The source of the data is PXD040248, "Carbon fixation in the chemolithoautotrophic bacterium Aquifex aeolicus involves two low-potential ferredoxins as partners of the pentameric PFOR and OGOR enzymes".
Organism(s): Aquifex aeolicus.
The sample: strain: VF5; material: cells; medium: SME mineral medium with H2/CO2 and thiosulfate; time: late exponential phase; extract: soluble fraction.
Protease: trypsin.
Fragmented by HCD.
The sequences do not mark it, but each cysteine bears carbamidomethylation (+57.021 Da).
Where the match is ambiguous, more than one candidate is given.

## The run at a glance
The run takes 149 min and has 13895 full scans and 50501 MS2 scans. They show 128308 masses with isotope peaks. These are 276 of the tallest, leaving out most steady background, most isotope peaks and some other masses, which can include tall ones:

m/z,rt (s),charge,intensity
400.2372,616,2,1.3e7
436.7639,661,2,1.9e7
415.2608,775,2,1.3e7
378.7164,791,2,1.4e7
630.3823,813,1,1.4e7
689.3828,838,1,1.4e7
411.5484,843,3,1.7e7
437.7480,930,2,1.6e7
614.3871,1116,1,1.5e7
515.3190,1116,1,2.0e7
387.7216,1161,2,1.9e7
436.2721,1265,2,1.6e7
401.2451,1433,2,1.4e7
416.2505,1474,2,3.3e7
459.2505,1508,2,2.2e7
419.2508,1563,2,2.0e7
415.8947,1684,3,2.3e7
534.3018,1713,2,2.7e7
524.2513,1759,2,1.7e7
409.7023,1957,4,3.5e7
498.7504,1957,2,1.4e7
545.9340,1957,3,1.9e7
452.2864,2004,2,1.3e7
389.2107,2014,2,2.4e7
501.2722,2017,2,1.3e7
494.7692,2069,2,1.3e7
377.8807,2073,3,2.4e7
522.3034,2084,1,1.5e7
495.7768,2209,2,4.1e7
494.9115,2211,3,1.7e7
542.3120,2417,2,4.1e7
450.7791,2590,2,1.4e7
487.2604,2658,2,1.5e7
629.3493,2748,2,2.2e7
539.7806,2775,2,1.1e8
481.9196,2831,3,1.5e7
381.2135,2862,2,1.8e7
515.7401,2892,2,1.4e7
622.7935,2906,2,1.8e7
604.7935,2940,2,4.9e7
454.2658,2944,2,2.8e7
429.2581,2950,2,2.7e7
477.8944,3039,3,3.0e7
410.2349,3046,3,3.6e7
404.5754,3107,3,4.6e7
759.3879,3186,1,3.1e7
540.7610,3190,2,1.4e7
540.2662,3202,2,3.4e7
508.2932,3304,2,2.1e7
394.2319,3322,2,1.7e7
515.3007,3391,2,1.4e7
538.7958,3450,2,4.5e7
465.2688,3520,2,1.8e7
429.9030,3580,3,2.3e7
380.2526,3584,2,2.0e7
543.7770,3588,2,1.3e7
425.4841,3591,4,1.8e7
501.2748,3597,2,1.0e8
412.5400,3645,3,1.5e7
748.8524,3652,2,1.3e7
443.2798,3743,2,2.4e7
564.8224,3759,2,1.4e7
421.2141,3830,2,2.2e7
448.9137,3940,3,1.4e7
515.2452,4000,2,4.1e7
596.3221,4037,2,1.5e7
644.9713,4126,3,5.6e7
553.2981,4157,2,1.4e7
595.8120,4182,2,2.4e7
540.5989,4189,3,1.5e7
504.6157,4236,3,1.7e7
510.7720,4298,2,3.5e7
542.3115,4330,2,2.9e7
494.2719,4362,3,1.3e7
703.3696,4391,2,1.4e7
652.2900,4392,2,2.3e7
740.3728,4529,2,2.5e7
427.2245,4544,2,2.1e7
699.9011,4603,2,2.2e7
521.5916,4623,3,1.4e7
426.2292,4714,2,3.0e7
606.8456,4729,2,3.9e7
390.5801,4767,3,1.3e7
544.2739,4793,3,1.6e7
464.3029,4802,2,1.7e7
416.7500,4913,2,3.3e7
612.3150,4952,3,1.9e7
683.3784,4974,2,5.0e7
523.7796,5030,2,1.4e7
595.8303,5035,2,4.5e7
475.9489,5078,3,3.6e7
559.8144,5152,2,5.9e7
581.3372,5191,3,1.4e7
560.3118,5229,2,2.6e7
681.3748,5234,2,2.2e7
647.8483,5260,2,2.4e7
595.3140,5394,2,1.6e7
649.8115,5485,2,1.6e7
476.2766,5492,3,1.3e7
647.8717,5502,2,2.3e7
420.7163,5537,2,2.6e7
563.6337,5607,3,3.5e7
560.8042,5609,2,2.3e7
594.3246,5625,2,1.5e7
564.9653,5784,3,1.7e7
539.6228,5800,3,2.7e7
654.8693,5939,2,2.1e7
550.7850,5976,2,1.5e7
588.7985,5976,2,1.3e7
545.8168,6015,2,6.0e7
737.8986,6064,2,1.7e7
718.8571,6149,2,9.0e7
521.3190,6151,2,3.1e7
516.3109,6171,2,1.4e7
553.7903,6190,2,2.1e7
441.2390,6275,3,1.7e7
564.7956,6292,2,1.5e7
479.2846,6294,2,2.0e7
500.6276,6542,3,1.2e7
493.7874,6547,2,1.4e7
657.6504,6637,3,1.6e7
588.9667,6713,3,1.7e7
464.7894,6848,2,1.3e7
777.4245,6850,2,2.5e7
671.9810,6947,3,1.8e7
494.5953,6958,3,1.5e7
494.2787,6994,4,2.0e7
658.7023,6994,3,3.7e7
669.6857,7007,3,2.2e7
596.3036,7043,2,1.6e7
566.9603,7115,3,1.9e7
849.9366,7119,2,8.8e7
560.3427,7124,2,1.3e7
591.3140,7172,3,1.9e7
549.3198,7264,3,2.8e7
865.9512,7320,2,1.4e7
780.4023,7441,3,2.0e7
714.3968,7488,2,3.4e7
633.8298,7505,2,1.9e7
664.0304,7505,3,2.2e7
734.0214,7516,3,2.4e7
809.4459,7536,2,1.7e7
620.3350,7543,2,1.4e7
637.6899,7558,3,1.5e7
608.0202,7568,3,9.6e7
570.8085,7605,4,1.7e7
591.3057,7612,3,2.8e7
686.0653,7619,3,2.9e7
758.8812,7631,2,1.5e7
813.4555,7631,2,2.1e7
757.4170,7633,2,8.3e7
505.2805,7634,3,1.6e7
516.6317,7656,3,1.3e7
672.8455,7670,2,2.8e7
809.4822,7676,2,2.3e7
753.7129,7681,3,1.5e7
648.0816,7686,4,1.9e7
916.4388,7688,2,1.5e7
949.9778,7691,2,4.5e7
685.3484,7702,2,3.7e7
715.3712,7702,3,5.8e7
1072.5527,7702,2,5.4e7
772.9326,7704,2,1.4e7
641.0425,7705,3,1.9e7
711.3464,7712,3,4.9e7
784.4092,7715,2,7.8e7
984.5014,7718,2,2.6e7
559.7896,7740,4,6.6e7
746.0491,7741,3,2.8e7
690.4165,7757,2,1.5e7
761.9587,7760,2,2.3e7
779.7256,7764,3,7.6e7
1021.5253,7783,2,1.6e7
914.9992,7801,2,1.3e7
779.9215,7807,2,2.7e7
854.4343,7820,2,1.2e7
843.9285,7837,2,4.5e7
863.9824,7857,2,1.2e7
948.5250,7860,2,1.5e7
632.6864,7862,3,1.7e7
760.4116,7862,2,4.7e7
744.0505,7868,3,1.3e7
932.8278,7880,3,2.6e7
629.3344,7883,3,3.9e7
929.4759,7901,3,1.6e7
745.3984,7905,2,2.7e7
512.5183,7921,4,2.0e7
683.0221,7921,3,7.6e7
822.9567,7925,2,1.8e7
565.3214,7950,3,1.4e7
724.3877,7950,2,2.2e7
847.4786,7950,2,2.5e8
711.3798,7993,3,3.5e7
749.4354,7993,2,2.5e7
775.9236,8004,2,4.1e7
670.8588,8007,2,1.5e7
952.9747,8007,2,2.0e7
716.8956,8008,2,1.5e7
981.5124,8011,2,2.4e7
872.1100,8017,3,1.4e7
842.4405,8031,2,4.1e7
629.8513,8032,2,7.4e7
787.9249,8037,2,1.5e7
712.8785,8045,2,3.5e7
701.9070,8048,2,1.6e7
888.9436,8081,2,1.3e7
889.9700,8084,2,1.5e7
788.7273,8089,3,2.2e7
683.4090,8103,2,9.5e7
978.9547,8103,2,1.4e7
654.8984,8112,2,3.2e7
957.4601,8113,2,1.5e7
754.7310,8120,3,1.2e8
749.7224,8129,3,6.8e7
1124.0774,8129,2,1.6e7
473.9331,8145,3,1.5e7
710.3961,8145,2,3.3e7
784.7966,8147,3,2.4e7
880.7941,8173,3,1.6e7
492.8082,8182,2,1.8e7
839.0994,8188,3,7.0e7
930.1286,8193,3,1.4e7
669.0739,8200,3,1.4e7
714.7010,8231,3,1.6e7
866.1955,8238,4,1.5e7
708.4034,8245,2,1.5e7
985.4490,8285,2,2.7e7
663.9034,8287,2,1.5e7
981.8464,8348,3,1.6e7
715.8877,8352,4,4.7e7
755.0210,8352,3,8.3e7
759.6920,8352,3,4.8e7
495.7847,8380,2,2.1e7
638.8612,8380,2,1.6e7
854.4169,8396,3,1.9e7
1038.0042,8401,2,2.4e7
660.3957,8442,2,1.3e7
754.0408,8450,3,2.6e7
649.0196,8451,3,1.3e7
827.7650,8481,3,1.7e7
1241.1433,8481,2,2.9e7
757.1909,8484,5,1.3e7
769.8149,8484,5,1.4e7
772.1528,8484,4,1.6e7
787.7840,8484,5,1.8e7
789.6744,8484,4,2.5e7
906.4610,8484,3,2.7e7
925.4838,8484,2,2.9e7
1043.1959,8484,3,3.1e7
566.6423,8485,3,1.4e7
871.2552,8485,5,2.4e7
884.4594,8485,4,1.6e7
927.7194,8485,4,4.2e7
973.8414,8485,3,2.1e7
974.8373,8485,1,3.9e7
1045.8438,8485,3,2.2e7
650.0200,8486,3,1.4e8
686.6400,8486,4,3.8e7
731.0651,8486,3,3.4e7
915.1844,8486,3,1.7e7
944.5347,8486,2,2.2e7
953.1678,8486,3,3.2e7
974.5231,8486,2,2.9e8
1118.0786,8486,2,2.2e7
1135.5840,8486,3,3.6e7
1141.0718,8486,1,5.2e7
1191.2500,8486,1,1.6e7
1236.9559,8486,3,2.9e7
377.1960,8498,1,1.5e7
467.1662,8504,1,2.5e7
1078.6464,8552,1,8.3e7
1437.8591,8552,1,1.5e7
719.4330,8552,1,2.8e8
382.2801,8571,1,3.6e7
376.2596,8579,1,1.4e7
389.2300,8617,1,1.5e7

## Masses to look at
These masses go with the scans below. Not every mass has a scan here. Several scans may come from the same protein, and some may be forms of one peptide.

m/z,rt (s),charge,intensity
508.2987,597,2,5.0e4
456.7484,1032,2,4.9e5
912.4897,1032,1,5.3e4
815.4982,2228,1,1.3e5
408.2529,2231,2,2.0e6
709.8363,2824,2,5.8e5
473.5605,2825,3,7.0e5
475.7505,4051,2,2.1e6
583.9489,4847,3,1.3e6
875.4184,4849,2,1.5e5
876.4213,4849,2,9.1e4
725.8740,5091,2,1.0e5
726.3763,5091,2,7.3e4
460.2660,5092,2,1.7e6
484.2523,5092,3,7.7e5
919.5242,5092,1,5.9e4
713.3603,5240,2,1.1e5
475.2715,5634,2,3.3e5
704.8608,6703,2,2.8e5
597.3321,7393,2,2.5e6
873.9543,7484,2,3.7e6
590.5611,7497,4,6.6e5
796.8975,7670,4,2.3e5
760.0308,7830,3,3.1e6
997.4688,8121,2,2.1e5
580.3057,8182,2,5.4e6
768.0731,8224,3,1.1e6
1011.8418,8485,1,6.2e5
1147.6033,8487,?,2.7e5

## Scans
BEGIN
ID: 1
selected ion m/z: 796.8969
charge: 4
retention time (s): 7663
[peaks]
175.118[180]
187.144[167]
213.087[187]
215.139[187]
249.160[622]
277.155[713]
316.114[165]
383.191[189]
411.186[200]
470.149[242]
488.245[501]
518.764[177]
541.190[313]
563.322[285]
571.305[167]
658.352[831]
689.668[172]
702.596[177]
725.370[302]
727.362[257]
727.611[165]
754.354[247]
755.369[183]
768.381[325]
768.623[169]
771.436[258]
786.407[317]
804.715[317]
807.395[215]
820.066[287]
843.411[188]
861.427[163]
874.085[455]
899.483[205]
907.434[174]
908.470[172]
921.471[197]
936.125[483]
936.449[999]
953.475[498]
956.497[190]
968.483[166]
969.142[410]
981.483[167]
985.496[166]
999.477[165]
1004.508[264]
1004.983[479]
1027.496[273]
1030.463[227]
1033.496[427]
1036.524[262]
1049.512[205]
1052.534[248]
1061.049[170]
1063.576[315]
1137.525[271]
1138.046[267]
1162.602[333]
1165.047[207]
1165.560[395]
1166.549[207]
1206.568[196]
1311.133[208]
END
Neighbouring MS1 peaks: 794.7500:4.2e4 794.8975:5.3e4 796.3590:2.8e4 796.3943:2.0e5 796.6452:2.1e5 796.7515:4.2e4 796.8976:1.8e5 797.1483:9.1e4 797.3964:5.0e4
Putative IDs:
1. LYVSVYKDDEEAYRIWNEHIGIPSER isolated at M+3, 0.90
Source protein: Alanine--tRNA ligase (alaS, O67323)
Assignments: 175.118 y(1) | 488.245 y(4) | 658.352 y(6) | 771.436 y(7) | 985.496 y(16) 2+ | 1165.047 y(19) 2+ | 874.085 y(21) 3+ | 936.125 y(23) 3+ | 969.142 y(24) 3+ | 277.155 b(2) | 249.160 a(2)

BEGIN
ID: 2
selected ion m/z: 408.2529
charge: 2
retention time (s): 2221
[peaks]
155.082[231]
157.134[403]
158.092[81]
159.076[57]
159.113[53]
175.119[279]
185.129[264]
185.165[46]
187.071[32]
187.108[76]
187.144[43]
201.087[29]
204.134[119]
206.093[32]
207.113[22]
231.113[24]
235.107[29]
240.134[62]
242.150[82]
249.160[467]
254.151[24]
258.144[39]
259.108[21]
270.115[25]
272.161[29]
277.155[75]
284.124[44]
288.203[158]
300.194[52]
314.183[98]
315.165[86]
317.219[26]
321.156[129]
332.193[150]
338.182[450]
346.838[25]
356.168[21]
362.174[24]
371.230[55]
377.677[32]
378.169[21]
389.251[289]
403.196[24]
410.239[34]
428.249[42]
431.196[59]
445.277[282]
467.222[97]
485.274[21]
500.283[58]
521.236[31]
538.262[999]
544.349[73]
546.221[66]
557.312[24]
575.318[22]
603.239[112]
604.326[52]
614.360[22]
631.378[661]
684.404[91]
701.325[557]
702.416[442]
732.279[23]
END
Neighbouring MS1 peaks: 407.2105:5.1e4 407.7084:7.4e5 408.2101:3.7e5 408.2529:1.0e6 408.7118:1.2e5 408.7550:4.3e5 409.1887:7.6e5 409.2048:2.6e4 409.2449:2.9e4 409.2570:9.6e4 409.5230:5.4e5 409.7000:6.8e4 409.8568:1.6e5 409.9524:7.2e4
Putative IDs:
1. IASVLQGK, 0.99
Source protein: Alanine--tRNA ligase (alaS, O67323)
Assignments: 204.134 y(2) | 332.193 y(3) | 445.277 y(4) | 544.349 y(5) | 631.378 y(6) | 702.416 y(7) | 185.129 b(2) | 272.161 b(3) | 371.230 b(4) | 187.108 y(2)-NH3 | 314.183 y(3)-H2O | 315.165 y(3)-NH3 | 428.249 y(4)-NH3 | 684.404 y(7)-H2O | 254.151 b(3)-H2O | 157.134 a(2) | 240.134 internal ASV-H2O | 258.144 internal ASV | 300.194 internal SVL

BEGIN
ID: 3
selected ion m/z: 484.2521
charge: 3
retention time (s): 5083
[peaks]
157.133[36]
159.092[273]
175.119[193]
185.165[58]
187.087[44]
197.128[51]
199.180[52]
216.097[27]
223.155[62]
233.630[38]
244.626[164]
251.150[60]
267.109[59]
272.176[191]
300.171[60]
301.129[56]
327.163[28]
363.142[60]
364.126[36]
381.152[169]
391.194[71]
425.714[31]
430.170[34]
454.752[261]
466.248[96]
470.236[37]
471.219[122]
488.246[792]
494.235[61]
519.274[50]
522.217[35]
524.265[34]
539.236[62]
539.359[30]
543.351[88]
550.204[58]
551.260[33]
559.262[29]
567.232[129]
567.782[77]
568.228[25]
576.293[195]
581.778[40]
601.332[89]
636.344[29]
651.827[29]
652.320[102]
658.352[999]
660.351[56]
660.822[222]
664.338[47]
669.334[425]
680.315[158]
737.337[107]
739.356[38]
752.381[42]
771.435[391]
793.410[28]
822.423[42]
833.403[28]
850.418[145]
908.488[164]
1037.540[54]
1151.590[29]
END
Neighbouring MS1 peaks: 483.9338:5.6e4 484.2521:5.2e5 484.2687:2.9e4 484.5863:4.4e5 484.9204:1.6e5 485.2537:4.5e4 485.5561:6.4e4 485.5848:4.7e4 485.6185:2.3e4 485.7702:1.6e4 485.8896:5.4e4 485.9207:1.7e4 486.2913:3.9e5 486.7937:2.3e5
Putative IDs:
1. IWNEHIGIPSER, 0.99
Source protein: Alanine--tRNA ligase (alaS, O67323)
Assignments: 175.119 y(1) | 391.194 y(3) | 488.246 y(4) | 244.626 y(4) 2+ | 601.332 y(5) | 658.352 y(6) | 771.435 y(7) | 908.488 y(8) | 454.752 y(8) 2+ | 1037.540 y(9) | 519.274 y(9) 2+ | 1151.590 y(10) | 576.293 y(10) 2+ | 669.334 y(11) 2+ | 300.171 b(2) | 680.315 b(5) | 850.418 b(7) | 425.714 b(7) 2+ | 470.236 y(4)-H2O | 471.219 y(4)-NH3 | 567.782 y(10)-NH3 2+ | 660.822 y(11)-NH3 2+ | 272.176 a(2) | 652.320 a(5) | 822.423 a(7) | 223.155 internal HI-CO | 251.150 internal HI | 267.109 internal EH | 301.129 internal WN | 363.142 internal NEH-H2O | 381.152 internal NEH | 430.170 internal WNE | 494.235 internal NEHI | 567.232 internal WNEH | 159.092 immonium W

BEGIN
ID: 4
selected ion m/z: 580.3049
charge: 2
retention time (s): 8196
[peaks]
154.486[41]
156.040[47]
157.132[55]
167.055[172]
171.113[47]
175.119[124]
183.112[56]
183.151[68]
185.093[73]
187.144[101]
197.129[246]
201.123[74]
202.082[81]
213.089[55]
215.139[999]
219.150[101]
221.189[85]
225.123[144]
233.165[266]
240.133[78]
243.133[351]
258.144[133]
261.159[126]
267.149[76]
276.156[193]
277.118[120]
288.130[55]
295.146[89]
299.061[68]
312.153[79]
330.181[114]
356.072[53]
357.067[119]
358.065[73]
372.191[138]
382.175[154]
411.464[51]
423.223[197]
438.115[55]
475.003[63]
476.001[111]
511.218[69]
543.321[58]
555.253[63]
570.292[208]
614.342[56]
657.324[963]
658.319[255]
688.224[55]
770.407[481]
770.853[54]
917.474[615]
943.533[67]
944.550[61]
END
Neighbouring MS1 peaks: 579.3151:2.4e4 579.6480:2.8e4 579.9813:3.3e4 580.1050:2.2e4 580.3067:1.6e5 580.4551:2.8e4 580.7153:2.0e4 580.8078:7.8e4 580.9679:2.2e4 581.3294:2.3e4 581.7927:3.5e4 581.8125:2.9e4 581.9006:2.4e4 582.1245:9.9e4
Putative IDs:
1. ELFLSFFEK, 0.99
Source protein: Alanine--tRNA ligase (alaS, O67323)
Assignments: 276.156 y(2) | 423.223 y(3) | 570.292 y(4) | 657.324 y(5) | 770.407 y(6) | 917.474 y(7) | 243.133 b(2) | 258.144 y(2)-H2O | 225.123 b(2)-H2O | 372.191 b(3)-H2O | 215.139 a(2) | 183.112 internal LS-H2O | 201.123 internal LS | 233.165 internal LF-CO | 261.159 internal LF | 267.149 internal FF-CO | 277.118 internal FE | 295.146 internal FF | 382.175 internal SFF | 511.218 internal SFFE

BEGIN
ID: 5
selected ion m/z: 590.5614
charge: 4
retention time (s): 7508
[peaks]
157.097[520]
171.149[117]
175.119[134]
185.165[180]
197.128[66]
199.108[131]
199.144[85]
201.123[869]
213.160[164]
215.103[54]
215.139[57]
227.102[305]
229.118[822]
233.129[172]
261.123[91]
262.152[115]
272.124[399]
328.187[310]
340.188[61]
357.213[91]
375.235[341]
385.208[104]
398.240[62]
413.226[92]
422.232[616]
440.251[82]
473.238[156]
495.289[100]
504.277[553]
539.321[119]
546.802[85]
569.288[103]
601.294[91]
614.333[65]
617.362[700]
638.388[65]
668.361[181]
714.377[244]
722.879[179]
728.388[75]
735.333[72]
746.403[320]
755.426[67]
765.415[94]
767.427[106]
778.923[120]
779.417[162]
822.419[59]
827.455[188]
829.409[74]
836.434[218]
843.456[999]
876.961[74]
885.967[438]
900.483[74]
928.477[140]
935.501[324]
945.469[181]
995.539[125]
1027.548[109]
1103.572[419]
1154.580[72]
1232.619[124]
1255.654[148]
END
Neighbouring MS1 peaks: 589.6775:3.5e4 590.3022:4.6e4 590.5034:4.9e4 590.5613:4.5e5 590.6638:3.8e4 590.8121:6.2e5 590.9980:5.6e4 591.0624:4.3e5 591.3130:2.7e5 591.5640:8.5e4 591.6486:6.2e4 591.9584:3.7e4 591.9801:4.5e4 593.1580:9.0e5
Putative IDs: no confident match

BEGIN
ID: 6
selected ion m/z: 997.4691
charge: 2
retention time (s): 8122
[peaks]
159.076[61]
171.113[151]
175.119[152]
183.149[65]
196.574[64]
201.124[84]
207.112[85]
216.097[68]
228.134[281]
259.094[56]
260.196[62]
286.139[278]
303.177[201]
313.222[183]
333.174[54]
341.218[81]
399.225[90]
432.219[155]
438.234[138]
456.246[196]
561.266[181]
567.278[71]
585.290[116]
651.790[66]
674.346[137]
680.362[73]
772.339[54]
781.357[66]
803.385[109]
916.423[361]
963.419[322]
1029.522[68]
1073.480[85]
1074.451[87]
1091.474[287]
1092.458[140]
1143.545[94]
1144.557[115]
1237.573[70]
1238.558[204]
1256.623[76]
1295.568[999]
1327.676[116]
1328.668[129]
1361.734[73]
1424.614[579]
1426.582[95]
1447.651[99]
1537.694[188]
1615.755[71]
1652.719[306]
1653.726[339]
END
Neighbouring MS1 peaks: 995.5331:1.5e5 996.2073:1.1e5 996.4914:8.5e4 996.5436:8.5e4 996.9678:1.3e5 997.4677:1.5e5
Putative IDs:
1. GLGIDLEGFQCELEEQR isolated at M+1, 0.99
Source protein: Alanine--tRNA ligase (alaS, O67323)
Assignments: 175.119 y(1) | 303.177 y(2) | 432.219 y(3) | 561.266 y(4) | 674.346 y(5) | 803.385 y(6) | 963.419 y(7) | 1091.474 y(8) | 1295.568 y(10) | 1424.614 y(11) | 1537.694 y(12) | 1652.719 y(13) | 171.113 b(2) | 228.134 b(3) | 341.218 b(4) | 456.246 b(5) | 1074.451 y(8)-NH3 | 438.234 b(5)-H2O | 680.362 b(7)-H2O | 313.222 a(4) | 259.094 internal EE | 286.139 internal GID | 399.225 internal LGID | 1653.726 y(13) M+1

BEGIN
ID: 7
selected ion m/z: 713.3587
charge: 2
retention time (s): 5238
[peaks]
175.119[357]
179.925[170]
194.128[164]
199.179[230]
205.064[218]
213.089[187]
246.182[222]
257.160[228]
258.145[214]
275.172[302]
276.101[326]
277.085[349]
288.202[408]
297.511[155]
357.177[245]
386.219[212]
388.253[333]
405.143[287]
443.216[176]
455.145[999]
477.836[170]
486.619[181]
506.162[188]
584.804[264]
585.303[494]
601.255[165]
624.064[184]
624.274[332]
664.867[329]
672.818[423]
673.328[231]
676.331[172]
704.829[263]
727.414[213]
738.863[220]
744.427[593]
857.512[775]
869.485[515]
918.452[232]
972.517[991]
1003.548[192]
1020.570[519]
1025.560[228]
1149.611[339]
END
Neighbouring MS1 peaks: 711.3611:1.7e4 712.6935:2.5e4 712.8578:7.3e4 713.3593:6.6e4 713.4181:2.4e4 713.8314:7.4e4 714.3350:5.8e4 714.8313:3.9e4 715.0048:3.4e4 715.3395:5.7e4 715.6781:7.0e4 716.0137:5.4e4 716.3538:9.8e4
Putative IDs:
1. AGM[+15.9949]EYIQEVIQK isolated at M+1, 0.99
Source protein: Alanine--tRNA ligase (alaS, O67323)
Assignments: 275.172 y(2) | 388.253 y(3) | 744.427 y(6) | 857.512 y(7) | 1020.570 y(8) | 1149.611 y(9) | 276.101 b(3) | 405.143 b(4) | 257.160 y(2)-H2O | 258.145 y(2)-NH3 | 1003.548 y(8)-NH3 | 357.177 internal QEV

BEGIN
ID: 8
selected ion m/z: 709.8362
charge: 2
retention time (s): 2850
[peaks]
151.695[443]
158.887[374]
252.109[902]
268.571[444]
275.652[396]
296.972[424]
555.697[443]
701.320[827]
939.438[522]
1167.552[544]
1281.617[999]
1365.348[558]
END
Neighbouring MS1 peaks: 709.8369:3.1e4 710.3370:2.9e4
Putative IDs:
1. HNDLEQVGYTSR, 0.90
Source protein: Alanine--tRNA ligase (alaS, O67323)
Assignments: 939.438 y(8) | 1167.552 y(10) | 1281.617 y(11) | 252.109 b(2) | 701.320 prec-NH3 2+

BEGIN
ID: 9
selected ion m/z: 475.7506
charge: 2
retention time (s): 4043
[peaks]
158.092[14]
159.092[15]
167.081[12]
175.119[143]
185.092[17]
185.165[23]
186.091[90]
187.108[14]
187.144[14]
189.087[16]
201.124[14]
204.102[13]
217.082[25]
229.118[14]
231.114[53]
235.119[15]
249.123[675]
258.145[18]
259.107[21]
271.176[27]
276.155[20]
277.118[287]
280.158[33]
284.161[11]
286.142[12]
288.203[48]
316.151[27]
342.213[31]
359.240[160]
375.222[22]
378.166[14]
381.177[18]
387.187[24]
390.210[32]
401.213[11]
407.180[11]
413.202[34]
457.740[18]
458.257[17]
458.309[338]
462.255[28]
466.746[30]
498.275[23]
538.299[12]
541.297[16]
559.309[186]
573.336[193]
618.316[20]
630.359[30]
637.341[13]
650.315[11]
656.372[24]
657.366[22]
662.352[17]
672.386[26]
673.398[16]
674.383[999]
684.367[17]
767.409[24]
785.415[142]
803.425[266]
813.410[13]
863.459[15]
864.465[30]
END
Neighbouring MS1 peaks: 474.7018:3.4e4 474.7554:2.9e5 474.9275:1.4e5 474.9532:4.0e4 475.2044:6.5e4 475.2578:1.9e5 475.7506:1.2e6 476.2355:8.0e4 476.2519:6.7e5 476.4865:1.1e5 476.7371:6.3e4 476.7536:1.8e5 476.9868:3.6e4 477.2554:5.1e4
Putative IDs:
1. FETDVALR, 0.99
Source protein: Alanine--tRNA ligase (alaS, O67323)
Assignments: 175.119 y(1) | 288.203 y(2) | 359.240 y(3) | 458.309 y(4) | 573.336 y(5) | 674.383 y(6) | 803.425 y(7) | 277.118 b(2) | 378.166 b(3) | 158.092 y(1)-NH3 | 271.176 y(2)-NH3 | 342.213 y(3)-NH3 | 656.372 y(6)-H2O | 785.415 y(7)-H2O | 259.107 b(2)-H2O | 249.123 a(2) | 466.746 prec-H2O 2+ | 189.087 internal TD-CO | 217.082 internal TD | 286.142 internal DVA | 316.151 internal TDV | 387.187 internal TDVA

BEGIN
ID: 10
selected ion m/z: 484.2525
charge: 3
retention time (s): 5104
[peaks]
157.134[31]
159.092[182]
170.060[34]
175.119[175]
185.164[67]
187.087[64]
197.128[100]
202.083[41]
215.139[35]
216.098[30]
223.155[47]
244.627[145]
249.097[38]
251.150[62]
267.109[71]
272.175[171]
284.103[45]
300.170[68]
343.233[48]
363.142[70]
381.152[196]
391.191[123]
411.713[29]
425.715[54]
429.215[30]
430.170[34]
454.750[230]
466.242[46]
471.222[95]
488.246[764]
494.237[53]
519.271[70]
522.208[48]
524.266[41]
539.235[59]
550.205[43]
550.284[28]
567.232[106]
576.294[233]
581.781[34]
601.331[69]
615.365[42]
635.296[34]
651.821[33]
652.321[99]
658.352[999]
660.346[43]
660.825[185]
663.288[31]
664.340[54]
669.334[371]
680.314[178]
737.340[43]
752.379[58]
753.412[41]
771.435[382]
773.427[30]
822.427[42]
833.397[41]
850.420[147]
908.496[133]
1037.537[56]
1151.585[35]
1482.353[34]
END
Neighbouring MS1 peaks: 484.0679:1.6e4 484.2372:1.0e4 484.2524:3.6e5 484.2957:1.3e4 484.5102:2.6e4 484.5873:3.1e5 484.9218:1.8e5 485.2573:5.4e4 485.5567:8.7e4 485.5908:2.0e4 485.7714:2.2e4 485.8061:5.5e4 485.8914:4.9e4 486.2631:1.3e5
The same precursor as scan 3 and at about the same time. Recurring here: that scan's y(7), y(8), y(8) 2+, y(9), y(9) 2+, y(10), y(10) 2+ and y(11) 2+.
Putative IDs:
1. IWNEHIGIPSER, 0.99
Source protein: Alanine--tRNA ligase (alaS, O67323)
Assignments: 175.119 y(1) | 391.191 y(3) | 488.246 y(4) | 244.627 y(4) 2+ | 601.331 y(5) | 658.352 y(6) | 771.435 y(7) | 908.496 y(8) | 454.750 y(8) 2+ | 1037.537 y(9) | 519.271 y(9) 2+ | 1151.585 y(10) | 576.294 y(10) 2+ | 669.334 y(11) 2+ | 300.170 b(2) | 680.314 b(5) | 850.420 b(7) | 425.715 b(7) 2+ | 471.222 y(4)-NH3 | 660.825 y(11)-NH3 2+ | 663.288 b(5)-NH3 | 833.397 b(7)-NH3 | 272.175 a(2) | 652.321 a(5) | 822.427 a(7) | 223.155 internal HI-CO | 249.097 internal EH-H2O | 251.150 internal HI | 267.109 internal EH | 363.142 internal NEH-H2O | 381.152 internal NEH | 430.170 internal WNE | 494.237 internal NEHI | 567.232 internal WNEH | 159.092 immonium W

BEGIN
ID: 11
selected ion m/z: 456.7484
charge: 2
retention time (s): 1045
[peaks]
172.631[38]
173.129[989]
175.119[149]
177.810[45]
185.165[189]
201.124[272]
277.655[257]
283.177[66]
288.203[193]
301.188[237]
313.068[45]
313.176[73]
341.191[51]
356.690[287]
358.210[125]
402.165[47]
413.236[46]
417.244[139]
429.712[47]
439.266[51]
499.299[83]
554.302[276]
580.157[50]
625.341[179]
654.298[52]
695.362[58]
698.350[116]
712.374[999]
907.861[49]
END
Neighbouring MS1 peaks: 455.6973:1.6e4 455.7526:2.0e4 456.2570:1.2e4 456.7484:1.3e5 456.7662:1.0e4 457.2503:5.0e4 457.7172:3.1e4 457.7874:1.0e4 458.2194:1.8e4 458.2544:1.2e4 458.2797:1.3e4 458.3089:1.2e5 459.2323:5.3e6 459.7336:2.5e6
Putative IDs:
1. SLSAHEIR, 0.99
Source protein: Alanine--tRNA ligase (alaS, O67323)
Assignments: 175.119 y(1) | 288.203 y(2) | 417.244 y(3) | 554.302 y(4) | 277.655 y(4) 2+ | 625.341 y(5) | 313.176 y(5) 2+ | 712.374 y(6) | 356.690 y(6) 2+ | 413.236 y(7) 2+ | 201.124 b(2) | 173.129 a(2)

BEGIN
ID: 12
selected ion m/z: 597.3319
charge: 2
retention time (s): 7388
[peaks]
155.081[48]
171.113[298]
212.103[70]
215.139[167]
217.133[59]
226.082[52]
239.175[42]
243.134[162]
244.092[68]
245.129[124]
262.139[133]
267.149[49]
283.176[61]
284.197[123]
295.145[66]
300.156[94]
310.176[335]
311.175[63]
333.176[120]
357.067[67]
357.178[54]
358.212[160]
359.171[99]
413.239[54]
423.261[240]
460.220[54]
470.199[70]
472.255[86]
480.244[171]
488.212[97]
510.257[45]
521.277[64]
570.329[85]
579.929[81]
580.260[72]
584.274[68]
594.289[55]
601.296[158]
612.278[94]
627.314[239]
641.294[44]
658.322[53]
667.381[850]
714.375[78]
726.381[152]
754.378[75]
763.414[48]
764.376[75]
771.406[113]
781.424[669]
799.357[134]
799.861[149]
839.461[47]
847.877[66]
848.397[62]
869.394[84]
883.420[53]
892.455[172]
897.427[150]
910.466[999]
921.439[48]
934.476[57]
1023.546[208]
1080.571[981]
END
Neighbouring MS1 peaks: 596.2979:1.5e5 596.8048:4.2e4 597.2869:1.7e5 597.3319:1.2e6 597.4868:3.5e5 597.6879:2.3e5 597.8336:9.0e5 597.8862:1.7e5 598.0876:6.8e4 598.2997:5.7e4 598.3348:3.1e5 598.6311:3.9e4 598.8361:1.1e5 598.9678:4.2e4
Putative IDs:
1. LGIENPFLYK, 0.99
Source protein: Alanine--tRNA ligase (alaS, O67323)
Assignments: 310.176 y(2) | 423.261 y(3) | 570.329 y(4) | 667.381 y(5) | 781.424 y(6) | 910.466 y(7) | 1023.546 y(8) | 1080.571 y(9) | 171.113 b(2) | 284.197 b(3) | 413.239 b(4) | 771.406 b(7) | 892.455 y(7)-H2O | 510.257 b(5)-NH3 | 754.378 b(7)-NH3 | 212.103 internal NP | 215.139 internal IE-CO | 217.133 internal PF-CO | 226.082 internal EN-H2O | 243.134 internal IE | 244.092 internal EN | 245.129 internal PF | 300.156 internal GIE | 357.178 internal IEN | 358.212 internal PFL | 359.171 internal NPF | 472.255 internal NPFL | 488.212 internal ENPF | 521.277 internal PFLY

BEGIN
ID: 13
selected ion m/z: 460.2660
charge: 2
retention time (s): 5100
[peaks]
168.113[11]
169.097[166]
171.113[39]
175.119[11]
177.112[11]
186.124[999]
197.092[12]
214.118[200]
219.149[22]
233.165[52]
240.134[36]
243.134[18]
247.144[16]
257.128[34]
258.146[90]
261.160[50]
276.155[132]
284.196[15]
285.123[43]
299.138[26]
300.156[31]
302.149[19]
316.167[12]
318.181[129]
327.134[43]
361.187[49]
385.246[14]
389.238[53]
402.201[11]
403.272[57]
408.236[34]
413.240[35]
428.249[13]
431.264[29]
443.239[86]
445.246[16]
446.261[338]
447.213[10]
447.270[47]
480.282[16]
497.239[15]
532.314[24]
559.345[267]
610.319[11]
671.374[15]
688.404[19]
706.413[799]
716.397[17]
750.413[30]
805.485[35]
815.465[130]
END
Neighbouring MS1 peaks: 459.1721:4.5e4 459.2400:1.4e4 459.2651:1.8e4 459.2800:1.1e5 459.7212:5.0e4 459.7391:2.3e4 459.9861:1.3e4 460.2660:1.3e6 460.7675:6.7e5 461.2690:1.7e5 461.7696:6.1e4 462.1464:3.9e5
Putative IDs:
1. NVFLGLEK, 0.99
Source protein: Alanine--tRNA ligase (alaS, O67323)
Assignments: 276.155 y(2) | 389.238 y(3) | 446.261 y(4) | 559.345 y(5) | 706.413 y(6) | 805.485 y(7) | 214.118 b(2) | 361.187 b(3) | 258.146 y(2)-H2O | 428.249 y(4)-H2O | 688.404 y(6)-H2O | 197.092 b(2)-NH3 | 186.124 a(2) | 171.113 internal LG | 219.149 internal VF-CO | 233.165 internal FL-CO | 243.134 internal LE | 247.144 internal VF | 261.160 internal FL | 284.196 internal LGL | 300.156 internal GLE | 318.181 internal FLG | 413.240 internal LGLE | 431.264 internal FLGL

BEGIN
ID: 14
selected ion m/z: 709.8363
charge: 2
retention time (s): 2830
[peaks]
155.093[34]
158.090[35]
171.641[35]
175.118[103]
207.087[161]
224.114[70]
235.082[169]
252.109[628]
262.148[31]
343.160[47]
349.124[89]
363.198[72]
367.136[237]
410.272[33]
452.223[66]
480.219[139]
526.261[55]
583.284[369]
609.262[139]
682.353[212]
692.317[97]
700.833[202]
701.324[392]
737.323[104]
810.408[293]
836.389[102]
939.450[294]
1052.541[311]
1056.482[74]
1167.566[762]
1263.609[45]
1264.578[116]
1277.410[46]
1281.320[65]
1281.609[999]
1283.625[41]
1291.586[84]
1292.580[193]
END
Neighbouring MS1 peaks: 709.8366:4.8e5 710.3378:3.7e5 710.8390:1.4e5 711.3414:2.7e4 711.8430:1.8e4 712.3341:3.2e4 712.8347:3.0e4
The same precursor as scan 8 and at about the same time. Shared peaks include scan 8's b(2), y(8), y(10) and y(11).
Putative IDs:
1. HNDLEQVGYTSR, 0.99
Source protein: Alanine--tRNA ligase (alaS, O67323)
Assignments: 175.118 y(1) | 262.148 y(2) | 363.198 y(3) | 526.261 y(4) | 583.284 y(5) | 682.353 y(6) | 810.408 y(7) | 939.450 y(8) | 1052.541 y(9) | 1167.566 y(10) | 1281.609 y(11) | 252.109 b(2) | 367.136 b(3) | 480.219 b(4) | 609.262 b(5) | 737.323 b(6) | 836.389 b(7) | 1056.482 b(9) | 158.090 y(1)-NH3 | 1263.609 y(11)-H2O | 1264.578 y(11)-NH3 | 235.082 b(2)-NH3 | 349.124 b(3)-H2O | 224.114 a(2) | 452.223 a(4) | 700.833 prec-H2O 2+ | 701.324 prec-NH3 2+ | 343.160 internal NDL

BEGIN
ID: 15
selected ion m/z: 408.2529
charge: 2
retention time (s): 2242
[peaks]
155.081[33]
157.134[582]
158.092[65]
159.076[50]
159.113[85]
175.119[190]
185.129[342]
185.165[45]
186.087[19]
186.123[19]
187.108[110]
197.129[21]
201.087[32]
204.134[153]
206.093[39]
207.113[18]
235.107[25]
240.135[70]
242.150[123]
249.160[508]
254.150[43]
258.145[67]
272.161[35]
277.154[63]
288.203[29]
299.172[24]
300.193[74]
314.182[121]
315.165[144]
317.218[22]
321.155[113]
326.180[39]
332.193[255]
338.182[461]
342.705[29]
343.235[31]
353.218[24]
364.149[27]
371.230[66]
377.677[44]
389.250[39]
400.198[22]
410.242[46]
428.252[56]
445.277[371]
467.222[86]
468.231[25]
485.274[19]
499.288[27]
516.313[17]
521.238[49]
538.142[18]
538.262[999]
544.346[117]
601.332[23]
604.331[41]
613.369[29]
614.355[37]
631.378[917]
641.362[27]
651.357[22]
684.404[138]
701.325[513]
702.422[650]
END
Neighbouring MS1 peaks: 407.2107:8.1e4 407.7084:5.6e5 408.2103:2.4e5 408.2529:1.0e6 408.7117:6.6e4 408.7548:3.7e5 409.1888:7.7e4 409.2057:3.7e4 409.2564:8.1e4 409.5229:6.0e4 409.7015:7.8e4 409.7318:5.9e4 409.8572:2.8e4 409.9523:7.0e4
Same precursor as scan 2 and at about the same time. Shared peaks include that scan's b(3), b(4), y(2), y(3), y(4), y(5), y(6) and y(7).
Putative IDs:
1. IASVLQGK, 0.99
Source protein: Alanine--tRNA ligase (alaS, O67323)
Assignments: 204.134 y(2) | 332.193 y(3) | 445.277 y(4) | 544.346 y(5) | 631.378 y(6) | 702.422 y(7) | 185.129 b(2) | 272.161 b(3) | 371.230 b(4) | 186.123 y(2)-H2O | 187.108 y(2)-NH3 | 314.182 y(3)-H2O | 315.165 y(3)-NH3 | 428.252 y(4)-NH3 | 613.369 y(6)-H2O | 614.355 y(6)-NH3 | 684.404 y(7)-H2O | 342.705 y(7)-H2O 2+ | 254.150 b(3)-H2O | 353.218 b(4)-H2O | 157.134 a(2) | 343.235 a(4) | 158.092 internal QG-CO | 159.076 internal AS | 186.087 internal QG | 240.135 internal ASV-H2O | 242.150 internal LQ | 258.145 internal ASV | 299.172 internal LQG | 300.193 internal SVL

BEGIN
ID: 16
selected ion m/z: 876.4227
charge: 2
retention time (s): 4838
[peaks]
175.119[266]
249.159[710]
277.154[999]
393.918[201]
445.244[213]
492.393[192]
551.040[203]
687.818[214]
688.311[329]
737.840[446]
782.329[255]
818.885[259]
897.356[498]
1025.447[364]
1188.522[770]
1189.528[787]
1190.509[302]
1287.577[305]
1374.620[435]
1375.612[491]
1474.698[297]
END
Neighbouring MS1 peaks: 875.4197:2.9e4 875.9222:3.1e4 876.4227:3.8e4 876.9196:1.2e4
Putative IDs:
1. LYVSVYKDDEEAYR isolated at M+2, 0.99
Source protein: Alanine--tRNA ligase (alaS, O67323)
Assignments: 175.119 y(1) | 782.329 y(6) | 897.356 y(7) | 1025.447 y(8) | 1188.522 y(9) | 1287.577 y(10) | 1374.620 y(11) | 687.818 y(11) 2+ | 818.885 y(13) 2+ | 277.154 b(2) | 445.244 b(4)-H2O | 249.159 a(2) | 1189.528 y(9) M+1 | 1375.612 y(11) M+1

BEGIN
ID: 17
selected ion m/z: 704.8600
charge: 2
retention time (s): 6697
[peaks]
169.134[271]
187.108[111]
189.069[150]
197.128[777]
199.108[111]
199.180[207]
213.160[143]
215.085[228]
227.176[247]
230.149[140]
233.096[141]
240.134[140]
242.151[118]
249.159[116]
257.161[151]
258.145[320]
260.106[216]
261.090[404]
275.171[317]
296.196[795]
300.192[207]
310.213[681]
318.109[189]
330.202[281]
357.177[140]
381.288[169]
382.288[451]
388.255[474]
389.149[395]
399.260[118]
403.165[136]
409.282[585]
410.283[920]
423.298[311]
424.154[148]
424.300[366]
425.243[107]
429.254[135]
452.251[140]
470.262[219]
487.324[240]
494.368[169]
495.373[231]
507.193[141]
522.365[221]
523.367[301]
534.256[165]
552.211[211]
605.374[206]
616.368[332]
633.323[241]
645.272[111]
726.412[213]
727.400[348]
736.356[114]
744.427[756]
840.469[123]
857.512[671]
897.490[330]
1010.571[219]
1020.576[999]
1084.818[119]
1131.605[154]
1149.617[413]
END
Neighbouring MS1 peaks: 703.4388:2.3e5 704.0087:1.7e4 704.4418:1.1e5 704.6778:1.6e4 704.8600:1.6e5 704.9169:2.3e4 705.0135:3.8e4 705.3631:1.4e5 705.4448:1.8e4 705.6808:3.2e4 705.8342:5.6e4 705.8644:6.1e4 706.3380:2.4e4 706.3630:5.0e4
Putative IDs:
1. AGMEYIQEVIQK, 0.99
Source protein: Alanine--tRNA ligase (alaS, O67323)
Assignments: 275.171 y(2) | 388.255 y(3) | 487.324 y(4) | 616.368 y(5) | 744.427 y(6) | 857.512 y(7) | 429.254 y(7) 2+ | 1020.576 y(8) | 1149.617 y(9) | 260.106 b(3) | 389.149 b(4) | 552.211 b(5) | 257.161 y(2)-H2O | 258.145 y(2)-NH3 | 726.412 y(6)-H2O | 727.400 y(6)-NH3 | 1131.605 y(9)-H2O | 318.109 internal GME | 357.177 internal QEV | 424.154 internal MEY | 470.262 internal IQEV | 534.256 internal EYIQ

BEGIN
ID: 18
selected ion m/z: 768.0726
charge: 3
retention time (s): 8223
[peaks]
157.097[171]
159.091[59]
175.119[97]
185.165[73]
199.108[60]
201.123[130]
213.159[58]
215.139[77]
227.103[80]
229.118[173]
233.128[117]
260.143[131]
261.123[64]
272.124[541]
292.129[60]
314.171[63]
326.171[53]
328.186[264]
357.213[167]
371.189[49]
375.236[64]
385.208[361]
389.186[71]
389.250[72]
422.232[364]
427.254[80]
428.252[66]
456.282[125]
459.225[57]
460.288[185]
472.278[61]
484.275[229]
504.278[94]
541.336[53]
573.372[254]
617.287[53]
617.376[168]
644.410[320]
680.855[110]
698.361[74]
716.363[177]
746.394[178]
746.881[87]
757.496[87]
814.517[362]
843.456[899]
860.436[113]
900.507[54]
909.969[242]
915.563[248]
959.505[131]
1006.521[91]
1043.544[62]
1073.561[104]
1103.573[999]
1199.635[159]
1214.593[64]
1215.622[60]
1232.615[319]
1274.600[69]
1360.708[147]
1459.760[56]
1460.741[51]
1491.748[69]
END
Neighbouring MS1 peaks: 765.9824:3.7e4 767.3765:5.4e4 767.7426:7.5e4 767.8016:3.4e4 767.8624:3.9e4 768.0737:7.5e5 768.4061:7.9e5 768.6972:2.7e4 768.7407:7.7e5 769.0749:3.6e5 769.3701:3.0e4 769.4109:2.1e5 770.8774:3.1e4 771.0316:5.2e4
Putative IDs:
1. GVDLVVDIMKEPYPELELSR, 0.99
Source protein: Alanine--tRNA ligase (alaS, O67323)
Assignments: 175.119 y(1) | 375.236 y(3) | 504.278 y(4) | 843.456 y(7) | 422.232 y(7) 2+ | 1006.521 y(8) | 1103.573 y(9) | 1232.615 y(10) | 1360.708 y(11) | 680.855 y(11) 2+ | 1491.748 y(12) | 860.436 y(14) 2+ | 909.969 y(15) 2+ | 959.505 y(16) 2+ | 1073.561 y(18) 2+ | 157.097 b(2) | 272.124 b(3) | 385.208 b(4) | 484.275 b(5) | 1199.635 b(11) | 1459.760 b(13) | 357.213 a(4) | 456.282 a(5) | 185.165 internal LV-CO | 199.108 internal EP-CO | 201.123 internal LS | 213.159 internal LV | 227.103 internal EP | 229.118 internal DL | 233.128 internal PY-CO | 260.143 internal MK | 261.123 internal PY | 314.171 internal VVD | 328.186 internal VDL | 389.186 internal MKE | 427.254 internal VDLV | 459.225 internal VDIM

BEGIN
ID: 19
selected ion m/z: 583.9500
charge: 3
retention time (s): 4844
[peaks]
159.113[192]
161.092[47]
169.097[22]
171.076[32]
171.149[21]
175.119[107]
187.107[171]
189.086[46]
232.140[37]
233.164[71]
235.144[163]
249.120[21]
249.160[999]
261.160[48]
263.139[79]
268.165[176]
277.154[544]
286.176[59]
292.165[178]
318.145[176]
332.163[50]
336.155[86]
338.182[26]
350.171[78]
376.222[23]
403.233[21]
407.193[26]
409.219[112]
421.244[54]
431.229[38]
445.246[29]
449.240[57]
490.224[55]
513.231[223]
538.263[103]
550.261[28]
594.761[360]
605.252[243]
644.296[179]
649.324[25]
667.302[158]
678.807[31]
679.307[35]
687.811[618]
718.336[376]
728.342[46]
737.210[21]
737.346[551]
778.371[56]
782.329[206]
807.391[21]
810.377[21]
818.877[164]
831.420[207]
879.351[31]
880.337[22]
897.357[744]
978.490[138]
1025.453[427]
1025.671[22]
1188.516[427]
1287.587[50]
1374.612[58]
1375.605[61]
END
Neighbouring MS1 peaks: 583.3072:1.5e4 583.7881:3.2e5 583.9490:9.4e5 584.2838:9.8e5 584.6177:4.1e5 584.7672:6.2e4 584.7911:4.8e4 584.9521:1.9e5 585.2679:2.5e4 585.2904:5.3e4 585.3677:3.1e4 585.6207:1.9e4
Putative IDs:
1. LYVSVYKDDEEAYR, 0.99
Source protein: Alanine--tRNA ligase (alaS, O67323)
Assignments: 175.119 y(1) | 338.182 y(2) | 409.219 y(3) | 538.263 y(4) | 667.302 y(5) | 782.329 y(6) | 897.357 y(7) | 1025.453 y(8) | 513.231 y(8) 2+ | 1188.516 y(9) | 594.761 y(9) 2+ | 1287.587 y(10) | 644.296 y(10) 2+ | 1374.612 y(11) | 687.811 y(11) 2+ | 737.346 y(12) 2+ | 818.877 y(13) 2+ | 277.154 b(2) | 376.222 b(3) | 879.351 y(7)-H2O | 880.337 y(7)-NH3 | 678.807 y(11)-H2O 2+ | 728.342 y(12)-H2O 2+ | 445.246 b(4)-H2O | 249.160 a(2) | 159.113 internal VS-CO | 169.097 internal VS-H2O | 187.107 internal VS | 235.144 internal YV-CO | 263.139 internal YV | 268.165 internal VSV-H2O | 286.176 internal VSV | 292.165 internal YK | 332.163 internal YVS-H2O | 350.171 internal YVS | 407.193 internal YKD | 679.307 y(11)-H2O 2+ M+1 | 1375.605 y(11) M+1
Probable second peptide in the scan: STFLIDEEGR (2+, m/z 583.79): 189.086 b(2) | 232.140 y(2) | 336.155 b(3) | 449.240 b(4) | 490.224 y(4) | 605.252 y(5) | 718.336 y(6) | 831.420 y(7) | 978.490 y(8)

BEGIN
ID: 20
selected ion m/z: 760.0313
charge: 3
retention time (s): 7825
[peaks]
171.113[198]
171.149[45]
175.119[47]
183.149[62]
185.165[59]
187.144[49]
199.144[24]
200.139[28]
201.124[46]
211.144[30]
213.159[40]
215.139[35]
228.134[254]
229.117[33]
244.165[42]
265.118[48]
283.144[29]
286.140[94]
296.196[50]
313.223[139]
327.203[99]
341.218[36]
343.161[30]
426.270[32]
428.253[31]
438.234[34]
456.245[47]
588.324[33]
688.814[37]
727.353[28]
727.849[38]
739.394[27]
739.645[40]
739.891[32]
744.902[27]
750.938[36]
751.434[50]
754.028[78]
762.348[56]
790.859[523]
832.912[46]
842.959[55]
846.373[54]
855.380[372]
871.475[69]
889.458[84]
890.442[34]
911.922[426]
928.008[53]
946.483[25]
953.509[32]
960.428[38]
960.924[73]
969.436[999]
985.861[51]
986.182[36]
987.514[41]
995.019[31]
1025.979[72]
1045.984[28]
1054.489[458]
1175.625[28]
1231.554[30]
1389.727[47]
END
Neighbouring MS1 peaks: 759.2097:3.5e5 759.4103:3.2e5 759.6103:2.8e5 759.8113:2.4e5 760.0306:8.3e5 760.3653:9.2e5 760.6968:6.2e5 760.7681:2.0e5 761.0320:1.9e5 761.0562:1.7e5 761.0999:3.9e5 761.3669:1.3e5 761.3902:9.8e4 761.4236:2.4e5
Putative IDs:
1. GLGIDLEGFQCELEEQRER, 0.99
Source protein: Alanine--tRNA ligase (alaS, O67323)
Assignments: 175.119 y(1) | 588.324 y(4) | 688.814 y(10) 2+ | 762.348 y(11) 2+ | 790.859 y(12) 2+ | 855.380 y(13) 2+ | 911.922 y(14) 2+ | 969.436 y(15) 2+ | 1025.979 y(16) 2+ | 1054.489 y(17) 2+ | 171.113 b(2) | 228.134 b(3) | 341.218 b(4) | 456.245 b(5) | 846.373 y(13)-H2O 2+ | 960.428 y(15)-H2O 2+ | 960.924 y(15)-NH3 2+ | 1045.984 y(17)-NH3 2+ | 438.234 b(5)-H2O | 200.139 a(3) | 313.223 a(4) | 428.253 a(5) | 754.028 prec-H2O 3+ | 201.124 internal ID-CO | 229.117 internal ID | 286.140 internal GID

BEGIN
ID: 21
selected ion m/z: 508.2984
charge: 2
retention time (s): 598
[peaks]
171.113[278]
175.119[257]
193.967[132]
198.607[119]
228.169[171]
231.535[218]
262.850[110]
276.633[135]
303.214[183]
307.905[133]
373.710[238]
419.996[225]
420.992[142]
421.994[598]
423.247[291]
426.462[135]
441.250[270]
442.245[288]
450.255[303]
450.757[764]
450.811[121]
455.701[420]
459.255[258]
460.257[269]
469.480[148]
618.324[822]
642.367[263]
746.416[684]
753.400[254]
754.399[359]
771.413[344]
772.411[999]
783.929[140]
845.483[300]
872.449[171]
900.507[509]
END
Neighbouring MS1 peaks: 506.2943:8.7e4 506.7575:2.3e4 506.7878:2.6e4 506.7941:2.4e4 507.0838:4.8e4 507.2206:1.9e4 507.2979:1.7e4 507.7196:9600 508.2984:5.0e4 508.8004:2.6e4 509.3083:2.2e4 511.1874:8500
Putative IDs:
1. GIVKGEEKR, 0.85
Source protein: Alanine--tRNA ligase (alaS, O67323)
Assignments: 175.119 y(1) | 303.214 y(2) | 618.324 y(5) | 746.416 y(6) | 373.710 y(6) 2+ | 845.483 y(7) | 423.247 y(7) 2+ | 171.113 b(2)

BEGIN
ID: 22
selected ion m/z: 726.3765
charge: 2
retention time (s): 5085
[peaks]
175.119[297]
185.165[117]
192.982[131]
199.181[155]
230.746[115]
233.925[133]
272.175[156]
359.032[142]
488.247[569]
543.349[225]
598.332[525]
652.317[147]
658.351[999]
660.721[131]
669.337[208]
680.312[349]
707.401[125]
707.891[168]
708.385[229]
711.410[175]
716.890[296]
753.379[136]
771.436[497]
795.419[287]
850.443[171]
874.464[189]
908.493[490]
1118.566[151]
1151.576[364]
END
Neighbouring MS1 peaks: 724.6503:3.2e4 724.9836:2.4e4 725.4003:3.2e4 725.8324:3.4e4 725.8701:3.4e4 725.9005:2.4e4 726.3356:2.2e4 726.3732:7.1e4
Putative IDs:
1. IWNEHIGIPSER isolated at M+1, 0.99
Source protein: Alanine--tRNA ligase (alaS, O67323)
Assignments: 175.119 y(1) | 488.247 y(4) | 658.351 y(6) | 771.436 y(7) | 908.493 y(8) | 1151.576 y(10) | 669.337 y(11) 2+ | 680.312 b(5) | 272.175 a(2) | 652.317 a(5)

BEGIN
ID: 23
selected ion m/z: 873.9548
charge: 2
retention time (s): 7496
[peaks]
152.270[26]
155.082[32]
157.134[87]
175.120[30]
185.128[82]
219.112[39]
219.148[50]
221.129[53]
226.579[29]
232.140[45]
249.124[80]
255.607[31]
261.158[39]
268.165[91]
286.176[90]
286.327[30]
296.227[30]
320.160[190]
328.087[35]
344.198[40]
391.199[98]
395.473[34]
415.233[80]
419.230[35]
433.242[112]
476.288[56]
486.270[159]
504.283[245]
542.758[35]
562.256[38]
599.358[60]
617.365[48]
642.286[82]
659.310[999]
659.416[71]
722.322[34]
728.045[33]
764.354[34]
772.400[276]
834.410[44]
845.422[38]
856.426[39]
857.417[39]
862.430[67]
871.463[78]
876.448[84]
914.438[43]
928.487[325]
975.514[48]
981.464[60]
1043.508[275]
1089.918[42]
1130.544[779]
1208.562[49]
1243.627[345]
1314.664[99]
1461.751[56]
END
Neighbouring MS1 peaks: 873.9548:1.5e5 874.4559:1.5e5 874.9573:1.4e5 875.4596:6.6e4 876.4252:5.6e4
Putative IDs:
1. AITFAISDGVIPSNEGR, 0.75
2. ALTFAISDGVIPSNEGR, 0.25
Leucine and isoleucine cannot be told apart here.
Source protein: Alanine--tRNA ligase (alaS, O67323)
Assignments, assuming the first: 175.120 y(1) | 232.140 y(2) | 562.256 y(5) | 659.310 y(6) | 772.400 y(7) | 871.463 y(8) | 928.487 y(9) | 1043.508 y(10) | 1130.544 y(11) | 1243.627 y(12) | 1314.664 y(13) | 185.128 b(2) | 286.176 b(3) | 433.242 b(4) | 504.283 b(5) | 617.365 b(6) | 876.448 b(9) | 975.514 b(10) | 642.286 y(6)-NH3 | 268.165 b(3)-H2O | 415.233 b(4)-H2O | 486.270 b(5)-H2O | 599.358 b(6)-H2O | 157.134 a(2) | 476.288 a(5) | 219.112 internal FA | 221.129 internal TF-CO | 249.124 internal TF | 320.160 internal TFA | 419.230 internal FAIS

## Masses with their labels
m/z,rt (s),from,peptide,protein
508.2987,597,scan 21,GIVKGEEKR,alaS
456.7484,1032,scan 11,SLSAHEIR,alaS
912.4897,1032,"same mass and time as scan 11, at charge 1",SLSAHEIR,alaS
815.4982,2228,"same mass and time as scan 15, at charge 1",IASVLQGK,alaS
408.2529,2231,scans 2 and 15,IASVLQGK,alaS
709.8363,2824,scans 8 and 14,HNDLEQVGYTSR,alaS
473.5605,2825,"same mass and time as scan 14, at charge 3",HNDLEQVGYTSR,alaS
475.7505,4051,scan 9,FETDVALR,alaS
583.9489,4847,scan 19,LYVSVYKDDEEAYR,alaS
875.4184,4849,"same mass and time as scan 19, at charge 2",LYVSVYKDDEEAYR,alaS
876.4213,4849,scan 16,LYVSVYKDDEEAYR isolated at M+2,alaS
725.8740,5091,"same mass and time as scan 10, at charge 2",IWNEHIGIPSER,alaS
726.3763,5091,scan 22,IWNEHIGIPSER isolated at M+1,alaS
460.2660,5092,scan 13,NVFLGLEK,alaS
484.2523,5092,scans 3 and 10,IWNEHIGIPSER,alaS
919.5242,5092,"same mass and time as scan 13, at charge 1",NVFLGLEK,alaS
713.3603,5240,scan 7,AGM[+15.9949]EYIQEVIQK isolated at M+1,alaS
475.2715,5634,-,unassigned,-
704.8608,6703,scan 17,AGMEYIQEVIQK,alaS
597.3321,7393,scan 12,LGIENPFLYK,alaS
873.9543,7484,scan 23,AITFAISDGVIPSNEGR (I or L uncertain),alaS
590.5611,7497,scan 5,unassigned,-
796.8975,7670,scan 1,LYVSVYKDDEEAYRIWNEHIGIPSER isolated at M+3,alaS
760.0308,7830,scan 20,GLGIDLEGFQCELEEQRER,alaS
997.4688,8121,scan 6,GLGIDLEGFQCELEEQR isolated at M+1,alaS
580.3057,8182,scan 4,ELFLSFFEK,alaS
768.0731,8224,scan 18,GVDLVVDIMKEPYPELELSR,alaS
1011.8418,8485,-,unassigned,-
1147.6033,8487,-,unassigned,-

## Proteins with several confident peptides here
- Scans 1, 2, 3, 4, 6, 7, 8, 9, 10, 11, 12, 13, 14, 15, 16, 17, 18, 19, 20, 21, 22 and 23: 16 peptides of Alanine--tRNA ligase (alaS, O67323). These scans cover residues 2-18, 49-56, 75-86, 126-151, 226-233, 261-268, 276-292, 310-339, 344-352, 359-370 and 406-424 of its 867 residues.